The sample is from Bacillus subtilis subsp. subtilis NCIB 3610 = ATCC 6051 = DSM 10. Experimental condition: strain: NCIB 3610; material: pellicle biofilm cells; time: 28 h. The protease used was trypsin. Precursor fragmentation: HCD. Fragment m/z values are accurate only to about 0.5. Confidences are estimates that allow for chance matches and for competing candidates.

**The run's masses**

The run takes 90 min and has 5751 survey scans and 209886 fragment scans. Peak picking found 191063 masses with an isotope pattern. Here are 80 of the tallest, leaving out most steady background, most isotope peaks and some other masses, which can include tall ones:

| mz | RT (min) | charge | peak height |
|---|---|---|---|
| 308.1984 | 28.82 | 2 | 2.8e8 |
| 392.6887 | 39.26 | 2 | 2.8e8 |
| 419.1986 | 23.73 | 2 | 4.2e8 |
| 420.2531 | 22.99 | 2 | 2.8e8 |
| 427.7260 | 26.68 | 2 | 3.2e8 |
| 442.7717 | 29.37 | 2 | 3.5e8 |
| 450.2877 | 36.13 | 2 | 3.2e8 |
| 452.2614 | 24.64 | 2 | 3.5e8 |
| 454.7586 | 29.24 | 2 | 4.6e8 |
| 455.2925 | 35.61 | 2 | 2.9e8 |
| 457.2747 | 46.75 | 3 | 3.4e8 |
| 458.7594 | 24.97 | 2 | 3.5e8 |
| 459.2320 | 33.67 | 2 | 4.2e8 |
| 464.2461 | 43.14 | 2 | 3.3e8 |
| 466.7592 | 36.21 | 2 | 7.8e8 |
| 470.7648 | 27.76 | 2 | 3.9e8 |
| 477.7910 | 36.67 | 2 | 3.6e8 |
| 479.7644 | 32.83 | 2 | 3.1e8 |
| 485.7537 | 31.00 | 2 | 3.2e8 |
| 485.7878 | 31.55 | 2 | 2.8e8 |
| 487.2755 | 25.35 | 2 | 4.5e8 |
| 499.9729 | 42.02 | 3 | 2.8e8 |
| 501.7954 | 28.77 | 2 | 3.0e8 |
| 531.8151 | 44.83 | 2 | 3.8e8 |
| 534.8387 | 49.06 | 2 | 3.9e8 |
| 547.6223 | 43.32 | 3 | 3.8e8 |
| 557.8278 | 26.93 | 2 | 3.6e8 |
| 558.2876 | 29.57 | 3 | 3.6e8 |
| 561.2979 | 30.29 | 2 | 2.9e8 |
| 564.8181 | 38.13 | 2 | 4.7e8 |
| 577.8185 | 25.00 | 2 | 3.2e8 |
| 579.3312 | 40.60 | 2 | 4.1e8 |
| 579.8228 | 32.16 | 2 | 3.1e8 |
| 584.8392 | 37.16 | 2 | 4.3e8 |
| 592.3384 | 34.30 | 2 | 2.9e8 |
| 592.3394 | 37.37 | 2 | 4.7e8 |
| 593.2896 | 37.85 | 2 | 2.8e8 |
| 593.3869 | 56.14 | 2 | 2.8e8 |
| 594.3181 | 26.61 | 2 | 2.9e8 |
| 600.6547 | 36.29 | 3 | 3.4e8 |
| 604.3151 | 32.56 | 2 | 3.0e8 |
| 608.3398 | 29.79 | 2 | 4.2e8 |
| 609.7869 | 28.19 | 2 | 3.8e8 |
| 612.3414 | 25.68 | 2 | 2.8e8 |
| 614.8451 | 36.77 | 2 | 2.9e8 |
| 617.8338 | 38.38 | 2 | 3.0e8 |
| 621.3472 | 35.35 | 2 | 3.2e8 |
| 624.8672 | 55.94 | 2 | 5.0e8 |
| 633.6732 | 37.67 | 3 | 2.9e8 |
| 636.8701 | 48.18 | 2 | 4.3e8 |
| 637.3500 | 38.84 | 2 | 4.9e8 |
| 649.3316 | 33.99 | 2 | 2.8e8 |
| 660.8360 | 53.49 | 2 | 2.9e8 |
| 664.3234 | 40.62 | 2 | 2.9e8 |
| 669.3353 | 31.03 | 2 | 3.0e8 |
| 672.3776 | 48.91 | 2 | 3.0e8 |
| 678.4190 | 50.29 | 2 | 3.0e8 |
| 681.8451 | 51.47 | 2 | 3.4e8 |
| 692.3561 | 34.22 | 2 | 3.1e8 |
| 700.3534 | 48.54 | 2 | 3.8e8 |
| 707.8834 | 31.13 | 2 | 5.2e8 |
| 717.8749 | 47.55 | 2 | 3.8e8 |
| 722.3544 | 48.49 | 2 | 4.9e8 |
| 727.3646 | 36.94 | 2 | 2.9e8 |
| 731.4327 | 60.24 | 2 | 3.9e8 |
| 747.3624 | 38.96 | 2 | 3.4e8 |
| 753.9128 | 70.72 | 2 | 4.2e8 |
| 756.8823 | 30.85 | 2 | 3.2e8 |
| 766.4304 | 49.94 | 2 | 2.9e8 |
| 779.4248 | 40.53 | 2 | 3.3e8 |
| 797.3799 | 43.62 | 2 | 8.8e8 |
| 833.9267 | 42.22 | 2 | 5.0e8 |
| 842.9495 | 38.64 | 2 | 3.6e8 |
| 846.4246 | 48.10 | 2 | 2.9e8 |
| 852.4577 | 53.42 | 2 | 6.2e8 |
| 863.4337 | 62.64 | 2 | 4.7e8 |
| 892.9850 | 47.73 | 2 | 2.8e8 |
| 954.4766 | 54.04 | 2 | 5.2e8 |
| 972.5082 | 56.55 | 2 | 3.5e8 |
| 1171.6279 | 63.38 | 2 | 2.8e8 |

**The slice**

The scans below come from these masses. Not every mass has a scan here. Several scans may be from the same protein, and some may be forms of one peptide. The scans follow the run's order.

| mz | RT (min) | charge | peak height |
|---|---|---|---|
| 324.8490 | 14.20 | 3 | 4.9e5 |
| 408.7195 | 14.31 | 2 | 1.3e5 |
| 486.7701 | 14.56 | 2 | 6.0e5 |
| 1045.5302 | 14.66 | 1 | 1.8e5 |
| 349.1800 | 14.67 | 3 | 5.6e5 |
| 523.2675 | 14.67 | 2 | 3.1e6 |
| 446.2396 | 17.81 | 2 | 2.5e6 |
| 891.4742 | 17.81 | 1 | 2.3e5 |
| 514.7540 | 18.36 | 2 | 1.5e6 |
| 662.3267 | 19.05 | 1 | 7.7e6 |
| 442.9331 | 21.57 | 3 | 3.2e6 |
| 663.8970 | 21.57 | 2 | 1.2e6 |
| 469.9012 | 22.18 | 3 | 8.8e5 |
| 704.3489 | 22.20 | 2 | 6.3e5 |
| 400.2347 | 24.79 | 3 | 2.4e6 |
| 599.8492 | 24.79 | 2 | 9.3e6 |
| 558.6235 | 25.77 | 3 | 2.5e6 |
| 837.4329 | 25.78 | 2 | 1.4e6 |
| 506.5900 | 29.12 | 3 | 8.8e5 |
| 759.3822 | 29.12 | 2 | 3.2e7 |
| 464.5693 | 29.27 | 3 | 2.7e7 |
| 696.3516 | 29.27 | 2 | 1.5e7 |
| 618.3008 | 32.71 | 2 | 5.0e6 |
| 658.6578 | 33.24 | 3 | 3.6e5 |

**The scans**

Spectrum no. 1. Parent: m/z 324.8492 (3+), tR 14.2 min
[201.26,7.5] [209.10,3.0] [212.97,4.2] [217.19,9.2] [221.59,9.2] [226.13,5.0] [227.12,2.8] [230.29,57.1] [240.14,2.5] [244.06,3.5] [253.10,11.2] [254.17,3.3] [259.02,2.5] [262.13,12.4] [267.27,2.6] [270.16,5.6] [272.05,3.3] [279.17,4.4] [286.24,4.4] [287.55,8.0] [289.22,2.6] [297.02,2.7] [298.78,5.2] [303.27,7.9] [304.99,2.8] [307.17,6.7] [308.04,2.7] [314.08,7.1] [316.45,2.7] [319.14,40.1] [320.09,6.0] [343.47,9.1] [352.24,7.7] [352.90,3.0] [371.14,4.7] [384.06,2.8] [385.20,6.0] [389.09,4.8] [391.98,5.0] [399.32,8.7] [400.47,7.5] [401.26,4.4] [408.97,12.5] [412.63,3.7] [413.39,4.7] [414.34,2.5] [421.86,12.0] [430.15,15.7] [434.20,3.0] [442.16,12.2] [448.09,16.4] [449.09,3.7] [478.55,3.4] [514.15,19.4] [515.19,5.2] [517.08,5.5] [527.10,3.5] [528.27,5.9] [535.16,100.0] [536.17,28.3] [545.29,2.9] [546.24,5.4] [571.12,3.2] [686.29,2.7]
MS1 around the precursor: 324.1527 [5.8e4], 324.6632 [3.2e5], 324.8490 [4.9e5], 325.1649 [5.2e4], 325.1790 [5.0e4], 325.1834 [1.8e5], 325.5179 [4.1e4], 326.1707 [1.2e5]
Assignments: y4(2+) 230.29, y7(2+) +RED 430.15, b2 +LR 270.16, b3 +E 399.32, b4 +D 514.15, b2-NH3 253.10, y5(2+) or y7(3+) 287.55, parent-H2O(3+) 319.14, b4+i 515.19
Rank 1: LREDGARR - moderate, 75%
Source protein: Uncharacterized protein YceH (yceH, O34833), if the peptide is right

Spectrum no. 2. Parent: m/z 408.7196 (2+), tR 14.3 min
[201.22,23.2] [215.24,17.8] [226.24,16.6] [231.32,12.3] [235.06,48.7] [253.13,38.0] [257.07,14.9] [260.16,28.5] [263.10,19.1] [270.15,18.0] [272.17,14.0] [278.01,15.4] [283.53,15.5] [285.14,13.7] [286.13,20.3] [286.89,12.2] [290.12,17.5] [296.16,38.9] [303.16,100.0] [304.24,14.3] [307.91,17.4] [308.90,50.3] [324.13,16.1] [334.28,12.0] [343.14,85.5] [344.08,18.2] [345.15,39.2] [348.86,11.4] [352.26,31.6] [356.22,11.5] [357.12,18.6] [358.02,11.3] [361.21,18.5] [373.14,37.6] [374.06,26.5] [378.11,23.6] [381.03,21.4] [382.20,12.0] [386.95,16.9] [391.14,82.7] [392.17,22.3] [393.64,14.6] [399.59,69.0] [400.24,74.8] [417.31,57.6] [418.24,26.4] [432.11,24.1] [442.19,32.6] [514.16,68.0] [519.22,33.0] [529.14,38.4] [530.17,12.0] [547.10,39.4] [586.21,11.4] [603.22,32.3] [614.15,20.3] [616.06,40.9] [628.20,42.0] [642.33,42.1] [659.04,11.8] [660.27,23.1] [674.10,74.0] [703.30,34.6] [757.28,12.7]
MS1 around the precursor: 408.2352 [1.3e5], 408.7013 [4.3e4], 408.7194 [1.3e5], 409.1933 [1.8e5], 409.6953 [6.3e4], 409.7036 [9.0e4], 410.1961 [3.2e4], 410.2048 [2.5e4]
Assignments: y3 +GAR 303.16, y5 +ED 547.10, y6 +R 703.30, y6(2+) 352.26, b2 +LR 270.15, b4 +ED 514.16, b6 +GA 642.33, y3-H2O 285.14, b2-NH3 253.13, y3-NH3 or b5(2+) 286.13, parent-H2O(2+) 399.59
Rank 1: LREDGAR - very high, 99%
Source protein: Uncharacterized protein YceH (yceH, O34833)

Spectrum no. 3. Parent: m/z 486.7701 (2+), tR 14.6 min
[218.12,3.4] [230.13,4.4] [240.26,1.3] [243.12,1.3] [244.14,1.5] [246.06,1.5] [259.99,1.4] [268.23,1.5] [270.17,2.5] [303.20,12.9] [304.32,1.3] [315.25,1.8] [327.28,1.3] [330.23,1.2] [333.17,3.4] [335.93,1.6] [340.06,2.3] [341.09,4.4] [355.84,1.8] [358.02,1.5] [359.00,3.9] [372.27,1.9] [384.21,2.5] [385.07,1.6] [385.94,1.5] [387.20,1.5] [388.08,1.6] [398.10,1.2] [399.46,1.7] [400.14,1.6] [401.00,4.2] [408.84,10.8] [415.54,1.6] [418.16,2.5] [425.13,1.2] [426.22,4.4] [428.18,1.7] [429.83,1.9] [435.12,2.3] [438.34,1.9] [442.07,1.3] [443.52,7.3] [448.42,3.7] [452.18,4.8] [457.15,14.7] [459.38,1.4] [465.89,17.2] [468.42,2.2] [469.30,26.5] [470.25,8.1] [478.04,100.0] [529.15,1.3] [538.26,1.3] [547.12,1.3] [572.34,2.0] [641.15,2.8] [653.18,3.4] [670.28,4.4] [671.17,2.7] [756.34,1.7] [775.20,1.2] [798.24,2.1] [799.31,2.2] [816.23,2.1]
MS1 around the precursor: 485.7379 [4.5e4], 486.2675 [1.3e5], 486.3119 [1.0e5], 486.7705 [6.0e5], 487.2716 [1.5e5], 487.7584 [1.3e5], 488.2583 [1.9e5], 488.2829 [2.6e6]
Compared with scan 2, this peptide measures about 156.10 Da heavier. Recurring here: scan 2's y3. Shifted by that mass: scan 2's b2 to 426.22 (b3 here), b4 to 670.28 (b5 here).
Assignments: y3 +GAR 303.20, y4 +D 418.16, y7(2+) +LRE 408.84, b2 +RL 270.17, b3 +R 426.22, b5 +ED 670.28, y7-NH3 799.31, parent-H2O(2+) 478.04
Rank 1: RLREDGAR - very high, 99%
Source protein: Uncharacterized protein YceH (yceH, O34833)

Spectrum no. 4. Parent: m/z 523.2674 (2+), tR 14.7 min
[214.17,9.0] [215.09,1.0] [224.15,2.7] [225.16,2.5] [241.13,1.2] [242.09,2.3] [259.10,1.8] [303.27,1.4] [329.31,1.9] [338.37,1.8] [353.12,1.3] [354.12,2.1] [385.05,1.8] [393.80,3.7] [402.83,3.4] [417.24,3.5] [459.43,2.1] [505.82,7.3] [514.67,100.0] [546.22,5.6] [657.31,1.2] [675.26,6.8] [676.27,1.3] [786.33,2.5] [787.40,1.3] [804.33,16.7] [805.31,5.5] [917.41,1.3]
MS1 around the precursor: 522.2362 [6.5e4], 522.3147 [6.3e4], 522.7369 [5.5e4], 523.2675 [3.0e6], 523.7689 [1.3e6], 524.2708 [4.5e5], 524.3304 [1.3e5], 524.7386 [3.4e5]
Assignments: y3 +NKR 417.24, y4 +E 546.22, y5 +E 675.26, y6 +E 804.33, y6(2+) 402.83, y7(2+) +I 459.43, b2 +QI 242.09, y5-H2O 657.31, y6-H2O 786.33, y6-H2O(2+) 393.80, b2-H2O 224.15, b3-H2O 353.12, b3-NH3 354.12, a2 214.17, parent-H2O(2+) 514.67, y5+i 676.27, y6+i 805.31
Rank 1: QIEEENKR - very high, 99%
Source protein: Uncharacterized protein YceH (yceH, O34833)

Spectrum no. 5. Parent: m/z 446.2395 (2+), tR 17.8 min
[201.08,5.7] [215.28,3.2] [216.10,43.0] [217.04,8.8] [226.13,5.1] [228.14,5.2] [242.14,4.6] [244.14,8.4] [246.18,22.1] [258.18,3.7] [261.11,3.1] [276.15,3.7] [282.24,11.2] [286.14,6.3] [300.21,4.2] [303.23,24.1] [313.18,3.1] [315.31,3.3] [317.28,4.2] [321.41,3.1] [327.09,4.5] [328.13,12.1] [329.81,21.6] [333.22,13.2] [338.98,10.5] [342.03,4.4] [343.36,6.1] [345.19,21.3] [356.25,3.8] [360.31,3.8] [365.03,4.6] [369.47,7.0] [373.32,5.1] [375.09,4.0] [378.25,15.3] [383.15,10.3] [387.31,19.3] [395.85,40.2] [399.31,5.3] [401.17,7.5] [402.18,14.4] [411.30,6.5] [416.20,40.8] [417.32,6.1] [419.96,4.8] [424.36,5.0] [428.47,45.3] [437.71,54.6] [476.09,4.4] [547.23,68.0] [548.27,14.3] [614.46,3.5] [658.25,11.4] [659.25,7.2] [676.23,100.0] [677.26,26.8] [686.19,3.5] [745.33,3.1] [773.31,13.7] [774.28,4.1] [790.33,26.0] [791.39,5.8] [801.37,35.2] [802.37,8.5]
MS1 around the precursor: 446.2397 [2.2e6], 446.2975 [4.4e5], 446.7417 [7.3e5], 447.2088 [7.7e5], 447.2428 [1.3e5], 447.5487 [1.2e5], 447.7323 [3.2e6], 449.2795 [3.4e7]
Assignments: y2 +KR 303.23, y3 +L 416.20, y4 +M 547.23, y5 +E 676.23, y6 +N 790.33, y6(2+) 395.85, b2 +TN 216.10, b3 +E 345.19, b4 +M 476.09, y2-NH3 286.14, y5-H2O 658.25, y6-NH3 773.31, b3-H2O 327.09, b3-NH3 328.13, y3+i 417.32, y4+i 548.27, y5+i 677.26, y6-NH3+i 774.28, y6+i 791.39
Rank 1: TNEMLKR - very high, 99%
Source protein: Uncharacterized protein YceH (yceH, O34833)

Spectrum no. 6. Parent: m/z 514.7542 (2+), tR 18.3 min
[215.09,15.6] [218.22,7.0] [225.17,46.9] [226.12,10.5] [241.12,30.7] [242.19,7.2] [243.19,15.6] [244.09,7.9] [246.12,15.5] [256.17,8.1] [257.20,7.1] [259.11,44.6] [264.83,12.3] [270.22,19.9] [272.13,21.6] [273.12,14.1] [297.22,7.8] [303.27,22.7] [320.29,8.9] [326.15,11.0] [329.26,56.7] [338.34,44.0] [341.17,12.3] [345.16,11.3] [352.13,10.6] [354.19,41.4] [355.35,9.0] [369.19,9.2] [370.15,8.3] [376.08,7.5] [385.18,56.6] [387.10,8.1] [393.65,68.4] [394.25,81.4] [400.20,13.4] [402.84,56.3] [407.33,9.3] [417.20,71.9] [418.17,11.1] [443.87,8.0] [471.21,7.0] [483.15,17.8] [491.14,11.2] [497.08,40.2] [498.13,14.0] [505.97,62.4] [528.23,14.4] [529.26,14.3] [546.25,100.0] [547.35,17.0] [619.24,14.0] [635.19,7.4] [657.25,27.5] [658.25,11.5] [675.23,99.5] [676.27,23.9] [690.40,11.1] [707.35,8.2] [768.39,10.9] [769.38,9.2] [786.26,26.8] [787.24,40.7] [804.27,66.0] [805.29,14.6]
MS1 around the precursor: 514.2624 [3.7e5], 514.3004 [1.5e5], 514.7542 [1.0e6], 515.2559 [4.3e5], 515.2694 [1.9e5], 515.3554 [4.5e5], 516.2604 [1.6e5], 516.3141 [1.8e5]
Relative to scan 4, this peptide measures about 17.03 Da lighter. Recurring here: scan 4's y3, y4, y5, y6 and y6(2+). Shifted by that mass: that scan's b2 to 225.17.
Assignments: y2 +KR 303.27, y3 +N 417.20, y4 +E 546.25, y5 +E 675.23, y5(2+) 338.34, y6 +E 804.27, y6(2+) 402.84, b2 +(-17.03)-QI 225.17, b3 +E 354.19, b4 +E 483.15, y3-NH3 400.20, y4-H2O 528.23, y5-H2O 657.25, a3 326.15, parent-H2O(2+) 505.97, b3+i 355.35, y3+i 418.17, y4+i 547.35, y5-H2O+i 658.25, y5+i 676.27, y6+i 805.29
Rank 1: (-17.03)-QIEEENKR - very high, 99%
Source protein: Uncharacterized protein YceH (yceH, O34833)

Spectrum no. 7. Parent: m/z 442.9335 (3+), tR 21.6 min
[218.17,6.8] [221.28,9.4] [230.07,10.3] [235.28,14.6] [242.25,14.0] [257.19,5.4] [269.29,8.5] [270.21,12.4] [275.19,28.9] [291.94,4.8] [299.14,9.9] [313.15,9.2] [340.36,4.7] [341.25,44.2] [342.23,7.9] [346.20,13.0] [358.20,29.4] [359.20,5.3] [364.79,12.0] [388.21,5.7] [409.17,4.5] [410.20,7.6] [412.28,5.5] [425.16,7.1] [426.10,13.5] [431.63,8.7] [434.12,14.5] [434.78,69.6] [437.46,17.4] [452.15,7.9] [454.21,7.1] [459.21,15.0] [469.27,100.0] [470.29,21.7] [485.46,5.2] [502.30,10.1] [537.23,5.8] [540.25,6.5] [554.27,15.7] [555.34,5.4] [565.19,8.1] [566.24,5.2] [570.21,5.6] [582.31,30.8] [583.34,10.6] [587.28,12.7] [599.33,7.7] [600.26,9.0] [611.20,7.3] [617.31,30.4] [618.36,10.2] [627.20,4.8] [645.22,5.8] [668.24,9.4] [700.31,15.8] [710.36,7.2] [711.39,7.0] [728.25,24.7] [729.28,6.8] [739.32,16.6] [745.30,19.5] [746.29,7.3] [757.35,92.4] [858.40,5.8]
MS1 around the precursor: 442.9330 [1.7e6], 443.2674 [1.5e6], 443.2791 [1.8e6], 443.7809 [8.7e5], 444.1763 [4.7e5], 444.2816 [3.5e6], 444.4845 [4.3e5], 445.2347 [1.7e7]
Assignments: y2 +KK 275.19, y3 +I 388.21, y4 +N 502.30, y5 +D 617.31, y6 +Q 745.30, y7 +L 858.40, b2 +RI 270.21, b3 +A 341.25, b4 +Q 469.27, b4(2+) 235.28, b5 +L 582.31, b6 +Q 710.36, y2-H2O 257.19, y5-H2O 599.33, a2 242.25, a3 313.15, b5+i 583.34, y5+i 618.36, y6+i 746.29
Rank 1: RIAQLQDNIKK - very high, 99%
Source protein: Uncharacterized protein YceH (yceH, O34833)

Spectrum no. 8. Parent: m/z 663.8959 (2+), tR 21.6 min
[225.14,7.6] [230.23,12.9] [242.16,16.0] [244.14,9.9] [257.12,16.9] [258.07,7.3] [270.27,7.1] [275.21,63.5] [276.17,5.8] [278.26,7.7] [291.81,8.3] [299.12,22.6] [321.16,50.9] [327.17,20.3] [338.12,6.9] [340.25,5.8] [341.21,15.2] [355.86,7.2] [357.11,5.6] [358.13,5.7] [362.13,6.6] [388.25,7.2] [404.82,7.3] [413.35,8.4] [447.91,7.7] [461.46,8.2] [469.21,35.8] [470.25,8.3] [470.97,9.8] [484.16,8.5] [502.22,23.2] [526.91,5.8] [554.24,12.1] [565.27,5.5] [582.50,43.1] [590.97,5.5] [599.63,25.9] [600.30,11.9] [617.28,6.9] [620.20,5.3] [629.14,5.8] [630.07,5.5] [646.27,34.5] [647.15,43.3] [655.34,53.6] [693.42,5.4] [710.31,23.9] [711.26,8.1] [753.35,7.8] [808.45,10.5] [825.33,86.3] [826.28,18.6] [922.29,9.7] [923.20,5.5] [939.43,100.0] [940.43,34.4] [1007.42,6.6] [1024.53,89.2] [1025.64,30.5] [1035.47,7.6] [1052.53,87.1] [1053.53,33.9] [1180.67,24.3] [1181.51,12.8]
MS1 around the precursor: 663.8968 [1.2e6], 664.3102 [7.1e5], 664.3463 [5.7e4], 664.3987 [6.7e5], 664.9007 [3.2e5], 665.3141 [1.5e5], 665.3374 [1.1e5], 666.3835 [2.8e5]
The same neutral mass as scan 7, in a different charge state and at about the same time. The peaks in common include that scan's b3, b4, b5, b6, y2, y3, y4 and y5.
Assignments: y2 +KK 275.21, y3 +I 388.25, y4 +N 502.22, y5 +D 617.28, b2 +RI 270.27, b3 +A 341.21, b4 +Q 469.21, b5 +L 582.50, b5(2+) 291.81, b6 +Q 710.31, b7 +D 825.33, b7(2+) 413.35, b8 +N 939.43, b9 +I 1052.53, b10 +K 1180.67, y2-H2O 257.12, y4-H2O 484.16, y5-NH3 600.30, b5-NH3 565.27, b6-NH3 693.42, b7-NH3 808.45, b8-NH3 922.29, b9-NH3 1035.47, a2 242.16, a5 554.24, b4+i 470.25, b6+i 711.26, b7+i 826.28, b8-NH3+i 923.20, b8+i 940.43, b9+i 1053.53, b10+i 1181.51
Rank 1: RIAQLQDNIKK - very high, 99%
Source protein: Uncharacterized protein YceH (yceH, O34833)

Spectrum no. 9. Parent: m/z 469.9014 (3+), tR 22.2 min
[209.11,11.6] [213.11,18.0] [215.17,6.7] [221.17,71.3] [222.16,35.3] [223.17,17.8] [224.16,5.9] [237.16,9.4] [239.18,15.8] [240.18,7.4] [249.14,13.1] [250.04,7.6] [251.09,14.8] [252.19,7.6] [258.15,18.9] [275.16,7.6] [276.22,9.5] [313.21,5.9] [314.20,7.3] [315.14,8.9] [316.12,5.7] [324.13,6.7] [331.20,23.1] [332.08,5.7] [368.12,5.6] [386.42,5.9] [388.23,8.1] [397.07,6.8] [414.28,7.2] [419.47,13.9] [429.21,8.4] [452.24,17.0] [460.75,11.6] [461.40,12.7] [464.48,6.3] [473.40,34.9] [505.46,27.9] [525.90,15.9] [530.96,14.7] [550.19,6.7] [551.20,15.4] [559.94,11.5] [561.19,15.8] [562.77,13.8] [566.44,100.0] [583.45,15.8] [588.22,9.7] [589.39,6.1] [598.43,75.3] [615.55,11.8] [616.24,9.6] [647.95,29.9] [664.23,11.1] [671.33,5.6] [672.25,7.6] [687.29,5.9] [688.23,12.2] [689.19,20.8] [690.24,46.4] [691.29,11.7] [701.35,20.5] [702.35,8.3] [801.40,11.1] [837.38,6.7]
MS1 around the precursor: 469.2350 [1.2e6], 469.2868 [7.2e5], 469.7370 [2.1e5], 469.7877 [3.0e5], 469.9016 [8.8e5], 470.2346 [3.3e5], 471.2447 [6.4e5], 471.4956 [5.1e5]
Assignments: y2 +RR 331.20, y5 +ELD 688.23, y6(2+) +S 388.23, y8(2+) +SM(+15.99) 505.46, y9(2+) +D 562.77, y10(2+) +A 598.43, y11(2+) +V 647.95, b2 +LV 213.11, y2-H2O 313.21, y2-NH3 314.20, y3-NH3 429.21, y5-NH3 671.33
Rank 1: LVADSM(+15.99)SELDRR - very high, 99%
Source protein: Uncharacterized protein YceH (yceH, O34833)

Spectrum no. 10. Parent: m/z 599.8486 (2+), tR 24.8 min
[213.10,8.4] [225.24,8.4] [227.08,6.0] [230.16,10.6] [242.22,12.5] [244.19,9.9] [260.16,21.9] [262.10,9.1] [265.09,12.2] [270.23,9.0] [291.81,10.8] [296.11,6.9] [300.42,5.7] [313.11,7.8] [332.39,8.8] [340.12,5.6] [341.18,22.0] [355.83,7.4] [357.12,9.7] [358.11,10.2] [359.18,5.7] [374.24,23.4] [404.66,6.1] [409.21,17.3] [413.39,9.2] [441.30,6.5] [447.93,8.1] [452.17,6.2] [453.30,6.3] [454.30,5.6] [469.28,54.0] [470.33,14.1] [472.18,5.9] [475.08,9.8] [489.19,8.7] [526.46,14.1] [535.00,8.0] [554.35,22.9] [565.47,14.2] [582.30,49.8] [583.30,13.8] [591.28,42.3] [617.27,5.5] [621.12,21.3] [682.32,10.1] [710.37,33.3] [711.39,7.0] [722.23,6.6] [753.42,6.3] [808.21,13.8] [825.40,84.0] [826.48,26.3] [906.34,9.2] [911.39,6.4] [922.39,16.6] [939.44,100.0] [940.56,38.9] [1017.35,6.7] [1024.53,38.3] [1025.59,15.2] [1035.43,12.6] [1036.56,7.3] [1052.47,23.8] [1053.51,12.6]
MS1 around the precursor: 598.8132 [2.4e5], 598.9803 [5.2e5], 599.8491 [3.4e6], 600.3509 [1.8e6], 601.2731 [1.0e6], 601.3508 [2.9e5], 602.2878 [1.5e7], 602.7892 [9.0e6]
Against scan 8, the neutral mass is about 128.09 Da lighter. Recurring here: that scan's b3, b4, b5, b5(2+), b6, b7, b8 and b9. Shifted by that mass: scan 8's y3 to 260.16 (y2 here), y4 to 374.24 (y3 here), y5 to 489.19 (y4 here).
Assignments: y2 +IK 260.16, y3 +N 374.24, y4 +D 489.19, y5 +Q 617.27, b2 +RI 270.23, b3 +A 341.18, b4 +Q 469.28, b5 +L 582.30, b5(2+) 291.81, b6 +Q 710.37, b7 +D 825.40, b8 +N 939.44, b9 +I 1052.47, y3-NH3 357.12, y4-NH3 472.18, b4-NH3 452.17, b8-NH3 922.39, b9-NH3 1035.43, a3 313.11, a4 441.30, a5 554.35, a2 or y2-H2O 242.22, a9 or y9-H2O 1024.53, parent-H2O(2+) 591.28, b4+i 470.33, b5+i 583.30, b6+i 711.39, b7+i 826.48, b8+i 940.56, b9-NH3+i 1036.56, b9+i 1053.51
Rank 1: RIAQLQDNIK - very high, 99%
Source protein: Uncharacterized protein YceH (yceH, O34833)

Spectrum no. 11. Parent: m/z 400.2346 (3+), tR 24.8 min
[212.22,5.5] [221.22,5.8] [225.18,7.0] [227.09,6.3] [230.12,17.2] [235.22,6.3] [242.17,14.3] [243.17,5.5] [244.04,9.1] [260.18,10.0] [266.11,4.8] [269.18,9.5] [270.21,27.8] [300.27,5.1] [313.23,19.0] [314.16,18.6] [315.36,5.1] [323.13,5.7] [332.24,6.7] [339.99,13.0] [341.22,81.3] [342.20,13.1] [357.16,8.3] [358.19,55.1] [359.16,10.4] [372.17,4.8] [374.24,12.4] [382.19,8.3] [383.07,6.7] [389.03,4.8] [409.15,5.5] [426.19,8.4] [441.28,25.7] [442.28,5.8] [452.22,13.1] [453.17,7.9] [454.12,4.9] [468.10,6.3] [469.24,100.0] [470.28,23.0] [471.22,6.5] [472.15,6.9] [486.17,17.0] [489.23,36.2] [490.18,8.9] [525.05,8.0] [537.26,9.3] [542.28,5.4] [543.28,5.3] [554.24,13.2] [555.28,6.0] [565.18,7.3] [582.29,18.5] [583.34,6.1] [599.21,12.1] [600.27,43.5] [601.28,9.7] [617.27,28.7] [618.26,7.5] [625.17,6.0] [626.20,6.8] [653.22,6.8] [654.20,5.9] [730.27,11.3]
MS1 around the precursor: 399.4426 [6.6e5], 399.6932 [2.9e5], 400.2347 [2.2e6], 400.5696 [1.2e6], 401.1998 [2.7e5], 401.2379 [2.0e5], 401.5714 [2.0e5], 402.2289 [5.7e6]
The same neutral mass as scan 10, at another charge and at about the same time. Recurring here: scan 10's b2, b3, b4, b5, y2, y3, y4 and y5.
Assignments: y2 +IK 260.18, y3 +N 374.24, y4 +D 489.23, y5 +Q 617.27, y6 +L 730.27, b2 +RI 270.21, b3 +A 341.22, b4 +Q 469.24, b5 +L 582.29, y5-NH3 600.27, b4-NH3 452.22, a3 313.23, a4 441.28, a2 or y2-H2O 242.17, y4+i 490.18, b5+i 583.34, y5-NH3+i 601.28, y5+i 618.26
Rank 1: RIAQLQDNIK - very high, 99%
Source protein: Uncharacterized protein YceH (yceH, O34833)

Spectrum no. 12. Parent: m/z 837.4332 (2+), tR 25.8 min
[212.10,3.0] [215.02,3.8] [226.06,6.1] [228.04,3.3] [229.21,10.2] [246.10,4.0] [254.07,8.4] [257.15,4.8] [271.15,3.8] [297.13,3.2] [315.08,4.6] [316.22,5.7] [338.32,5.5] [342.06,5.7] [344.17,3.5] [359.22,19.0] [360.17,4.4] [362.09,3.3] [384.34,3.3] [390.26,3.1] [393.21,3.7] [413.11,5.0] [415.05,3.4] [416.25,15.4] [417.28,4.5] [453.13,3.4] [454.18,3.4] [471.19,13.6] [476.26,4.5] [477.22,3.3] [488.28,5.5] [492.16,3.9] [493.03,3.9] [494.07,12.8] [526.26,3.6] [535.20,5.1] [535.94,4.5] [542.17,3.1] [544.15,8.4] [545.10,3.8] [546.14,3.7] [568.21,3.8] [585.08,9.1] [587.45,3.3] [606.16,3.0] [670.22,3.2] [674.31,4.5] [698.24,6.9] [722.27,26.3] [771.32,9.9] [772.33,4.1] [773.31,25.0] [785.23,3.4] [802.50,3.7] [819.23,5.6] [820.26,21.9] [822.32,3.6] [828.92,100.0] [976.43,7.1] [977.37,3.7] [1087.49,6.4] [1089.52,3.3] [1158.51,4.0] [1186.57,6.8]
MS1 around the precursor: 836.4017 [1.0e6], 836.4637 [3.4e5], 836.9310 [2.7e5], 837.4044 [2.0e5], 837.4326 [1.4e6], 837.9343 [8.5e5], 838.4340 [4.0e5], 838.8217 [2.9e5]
Assignments: y2 +AR 246.10, y3 +I 359.22, y4 +E 488.28, y5 +V 587.45, y6 +S 674.31, y7 +Q 802.50, y9 +SS 976.43, y10 +I 1089.52, b2 +RN 271.15, b3 +A 342.06, b4 +E 471.19, b6 +NI 698.24, b10 1087.49, b10(2+) 544.15, y2-H2O 228.04, y2-NH3 229.21, b2-NH3 254.07, b4-H2O 453.13, b4-NH3 454.18, b5-NH3 568.21, a11 1158.51, y3+i 360.17, y9+i 977.37
Rank 1: RNAENISSQSVEIAR - very high, 99%
Source protein: Uncharacterized protein YceH (yceH, O34833)

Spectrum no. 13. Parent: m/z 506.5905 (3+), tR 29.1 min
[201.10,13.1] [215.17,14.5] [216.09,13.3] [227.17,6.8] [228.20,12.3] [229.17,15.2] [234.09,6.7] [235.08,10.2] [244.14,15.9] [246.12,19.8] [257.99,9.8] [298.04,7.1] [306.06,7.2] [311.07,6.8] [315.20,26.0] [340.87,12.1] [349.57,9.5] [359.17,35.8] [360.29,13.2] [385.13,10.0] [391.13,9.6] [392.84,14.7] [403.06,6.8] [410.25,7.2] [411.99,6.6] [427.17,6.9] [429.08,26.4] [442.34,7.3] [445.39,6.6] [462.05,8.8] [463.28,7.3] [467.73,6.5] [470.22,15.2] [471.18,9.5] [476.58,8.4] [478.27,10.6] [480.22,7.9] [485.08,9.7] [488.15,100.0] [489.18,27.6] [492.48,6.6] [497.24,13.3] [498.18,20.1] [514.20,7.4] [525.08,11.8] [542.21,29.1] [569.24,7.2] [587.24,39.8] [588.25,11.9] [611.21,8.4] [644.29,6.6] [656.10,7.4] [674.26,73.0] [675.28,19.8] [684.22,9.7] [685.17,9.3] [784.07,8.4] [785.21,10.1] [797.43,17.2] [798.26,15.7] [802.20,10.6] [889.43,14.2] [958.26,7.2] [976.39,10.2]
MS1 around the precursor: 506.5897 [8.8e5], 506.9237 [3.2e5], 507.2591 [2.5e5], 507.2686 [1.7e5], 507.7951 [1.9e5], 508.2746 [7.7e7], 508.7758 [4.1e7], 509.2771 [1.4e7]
Compared with scan 12, this peptide measures about 156.10 Da lighter. Shared peaks include that scan's y2, y3, y4, y5, y6 and y9. Shifted by that mass: scan 12's b6 to 542.21 (b5 here).
Assignments: y2 +AR 246.12, y3 +I 359.17, y4 +E 488.15, y5 +V 587.24, y6 +S 674.26, y8 +SQ 889.43, y8(2+) 445.39, y9 +S 976.39, b4 429.08, b5 +I 542.21, y4-H2O 470.22, y5-H2O 569.24, y7-H2O(2+) 392.84, b3-NH3 298.04, b4-NH3 411.99, b6-H2O 611.21, b7-H2O(2+) 349.57, a5 514.20, b3 or b6(2+) 315.20, y4+i 489.18, y5+i 588.25, y6+i 675.28
Rank 1: NAENISSQSVEIAR - very high, 99%
Source protein: Uncharacterized protein YceH (yceH, O34833)

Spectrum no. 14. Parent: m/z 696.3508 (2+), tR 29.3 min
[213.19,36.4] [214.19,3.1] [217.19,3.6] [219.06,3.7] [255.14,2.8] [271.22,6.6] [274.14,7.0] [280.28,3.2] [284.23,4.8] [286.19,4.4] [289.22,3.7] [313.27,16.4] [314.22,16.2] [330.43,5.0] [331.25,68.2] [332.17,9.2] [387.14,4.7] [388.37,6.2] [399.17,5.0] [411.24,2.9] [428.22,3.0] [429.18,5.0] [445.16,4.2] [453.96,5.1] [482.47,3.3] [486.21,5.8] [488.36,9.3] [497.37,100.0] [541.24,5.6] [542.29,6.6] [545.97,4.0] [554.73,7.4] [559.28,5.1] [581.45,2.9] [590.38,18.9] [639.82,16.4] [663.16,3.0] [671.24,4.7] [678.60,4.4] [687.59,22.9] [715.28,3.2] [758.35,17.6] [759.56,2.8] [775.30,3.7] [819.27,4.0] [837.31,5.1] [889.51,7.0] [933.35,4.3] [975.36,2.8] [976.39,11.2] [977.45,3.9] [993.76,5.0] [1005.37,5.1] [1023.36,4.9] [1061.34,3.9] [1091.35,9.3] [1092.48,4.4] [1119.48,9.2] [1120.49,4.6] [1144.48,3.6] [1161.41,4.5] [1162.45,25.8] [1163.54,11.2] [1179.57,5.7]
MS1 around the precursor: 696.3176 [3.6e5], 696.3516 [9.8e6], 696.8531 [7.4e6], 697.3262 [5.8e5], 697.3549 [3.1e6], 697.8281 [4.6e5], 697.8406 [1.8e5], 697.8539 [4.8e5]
Compared with scan 9, this peptide measures about 16.00 Da lighter. Shared peaks include scan 9's b2 and y2. Moved by the same mass, divided by the ion's charge: scan 9's y8(2+) to 497.37, y10(2+) to 590.38, y11(2+) to 639.82.
Assignments: y2 +RR 331.25, y4 +LD 559.28, y6 +SE 775.30, y8(2+) +SM 497.37, y10 +AD 1179.57, y10(2+) 590.38, y11(2+) +V 639.82, b2 +LV 213.19, b3 +A 284.23, b4 +D 399.17, b5 +S 486.21, y2-H2O 313.27, y3-H2O 428.22, y3-NH3 429.18, y4-NH3 542.29, y6-NH3 758.35, y7-NH3 889.51, y8-NH3 976.39, y8-H2O(2+) 488.36, y9-NH3 1091.35, y10-NH3 1162.45, parent-H2O(2+) 687.59, y8-NH3+i 977.45, y9-NH3+i 1092.48, y10-NH3+i 1163.54
Rank 1: LVADSMSELDRR - very high, 99%
Source protein: Uncharacterized protein YceH (yceH, O34833)

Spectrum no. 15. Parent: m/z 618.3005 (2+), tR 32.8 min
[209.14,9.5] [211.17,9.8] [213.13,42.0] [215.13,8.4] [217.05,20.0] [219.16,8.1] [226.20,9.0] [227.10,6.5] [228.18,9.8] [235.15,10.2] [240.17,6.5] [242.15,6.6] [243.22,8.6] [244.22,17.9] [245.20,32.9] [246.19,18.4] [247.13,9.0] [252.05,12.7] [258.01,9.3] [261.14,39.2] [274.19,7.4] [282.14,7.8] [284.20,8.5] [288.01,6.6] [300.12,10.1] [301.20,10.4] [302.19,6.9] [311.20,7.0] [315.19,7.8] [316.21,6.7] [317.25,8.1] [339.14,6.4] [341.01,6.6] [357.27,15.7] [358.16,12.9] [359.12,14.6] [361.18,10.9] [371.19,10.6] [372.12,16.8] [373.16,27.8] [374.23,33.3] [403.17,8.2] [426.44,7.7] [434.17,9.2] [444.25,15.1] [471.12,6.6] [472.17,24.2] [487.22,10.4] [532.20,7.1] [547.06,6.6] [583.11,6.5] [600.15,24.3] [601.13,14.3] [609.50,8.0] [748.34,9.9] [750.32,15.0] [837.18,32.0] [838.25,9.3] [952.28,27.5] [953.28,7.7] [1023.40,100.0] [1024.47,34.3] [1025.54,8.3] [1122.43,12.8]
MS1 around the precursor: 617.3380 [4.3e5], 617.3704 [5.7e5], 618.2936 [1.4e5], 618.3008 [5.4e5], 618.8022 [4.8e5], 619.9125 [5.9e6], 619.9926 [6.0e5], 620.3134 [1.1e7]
Compared with scan 14, this peptide measures about 156.10 Da lighter. Shared peaks include scan 14's b2 and b3. Shifted by that mass: that scan's y4 to 403.17 (y3 here), y10 to 1023.40 (y9 here).
Assignments: y3 +LDR 403.17, y4 +E 532.20, y6 +MS 750.32, y7 +S 837.18, y8 +D 952.28, y9 +A 1023.40, y10 +V 1122.43, b2 +LV 213.13, b3 +A 284.20, a4 371.19, parent-H2O(2+) 609.50, y7+i 838.25, y8+i 953.28, y9+i 1024.47
Rank 1: LVADSMSELDR - very high, 99%
Source protein: Uncharacterized protein YceH (yceH, O34833)

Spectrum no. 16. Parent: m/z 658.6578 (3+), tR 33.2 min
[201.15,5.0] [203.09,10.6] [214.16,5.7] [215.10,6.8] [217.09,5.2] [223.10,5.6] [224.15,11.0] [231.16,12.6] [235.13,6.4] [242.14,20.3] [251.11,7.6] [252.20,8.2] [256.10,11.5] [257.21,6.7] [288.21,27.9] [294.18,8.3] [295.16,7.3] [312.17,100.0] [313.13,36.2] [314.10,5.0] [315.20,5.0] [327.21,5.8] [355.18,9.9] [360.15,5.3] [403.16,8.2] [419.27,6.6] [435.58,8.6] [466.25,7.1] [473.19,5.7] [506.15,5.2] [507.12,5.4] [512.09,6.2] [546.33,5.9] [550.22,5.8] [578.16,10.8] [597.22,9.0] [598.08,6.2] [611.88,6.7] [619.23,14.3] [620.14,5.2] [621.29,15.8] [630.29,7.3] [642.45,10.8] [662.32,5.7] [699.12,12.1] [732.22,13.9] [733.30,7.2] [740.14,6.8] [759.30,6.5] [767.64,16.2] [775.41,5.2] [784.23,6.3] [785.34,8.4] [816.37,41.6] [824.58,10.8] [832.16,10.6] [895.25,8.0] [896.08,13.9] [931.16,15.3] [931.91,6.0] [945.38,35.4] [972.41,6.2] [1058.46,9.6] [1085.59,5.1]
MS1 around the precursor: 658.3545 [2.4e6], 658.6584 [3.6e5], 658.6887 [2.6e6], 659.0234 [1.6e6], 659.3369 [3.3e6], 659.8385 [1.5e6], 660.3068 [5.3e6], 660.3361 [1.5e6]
Assignments: none made
Rank 1: no reliable match

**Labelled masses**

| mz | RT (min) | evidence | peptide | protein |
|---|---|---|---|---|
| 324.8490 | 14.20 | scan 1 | LREDGARR (uncertain) | yceH, if the peptide is right |
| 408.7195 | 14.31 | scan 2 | LREDGAR | yceH |
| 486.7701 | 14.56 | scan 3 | RLREDGAR | yceH |
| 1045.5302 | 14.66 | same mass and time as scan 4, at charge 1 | QIEEENKR | yceH |
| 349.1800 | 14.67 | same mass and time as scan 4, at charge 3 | QIEEENKR | yceH |
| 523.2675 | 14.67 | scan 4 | QIEEENKR | yceH |
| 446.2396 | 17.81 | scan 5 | TNEMLKR | yceH |
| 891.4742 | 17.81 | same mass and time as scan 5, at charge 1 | TNEMLKR | yceH |
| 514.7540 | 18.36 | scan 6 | (-17.03)-QIEEENKR | yceH |
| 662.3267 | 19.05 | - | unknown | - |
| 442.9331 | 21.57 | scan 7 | RIAQLQDNIKK | yceH |
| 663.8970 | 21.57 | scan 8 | RIAQLQDNIKK | yceH |
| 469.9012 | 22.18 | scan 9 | LVADSM(+15.99)SELDRR | yceH |
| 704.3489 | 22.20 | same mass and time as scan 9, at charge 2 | LVADSM(+15.99)SELDRR | yceH |
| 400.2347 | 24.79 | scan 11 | RIAQLQDNIK | yceH |
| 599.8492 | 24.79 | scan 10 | RIAQLQDNIK | yceH |
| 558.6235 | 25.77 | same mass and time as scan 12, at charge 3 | RNAENISSQSVEIAR | yceH |
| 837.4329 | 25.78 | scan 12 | RNAENISSQSVEIAR | yceH |
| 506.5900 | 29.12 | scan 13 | NAENISSQSVEIAR | yceH |
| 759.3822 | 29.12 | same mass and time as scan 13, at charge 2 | NAENISSQSVEIAR | yceH |
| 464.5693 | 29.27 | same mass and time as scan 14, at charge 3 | LVADSMSELDRR | yceH |
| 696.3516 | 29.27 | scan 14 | LVADSMSELDRR | yceH |
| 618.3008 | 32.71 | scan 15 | LVADSMSELDR | yceH |
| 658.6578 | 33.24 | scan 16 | unknown | - |

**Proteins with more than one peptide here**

- Scans 2, 3, 4, 5, 6, 7, 8, 9, 10, 11, 12, 13, 14 and 15: 10 peptides of Uncharacterized protein YceH (yceH, O34833). These scans cover residues 273-305 and 333-358 of its 363 residues. Scan 1 may belong here too.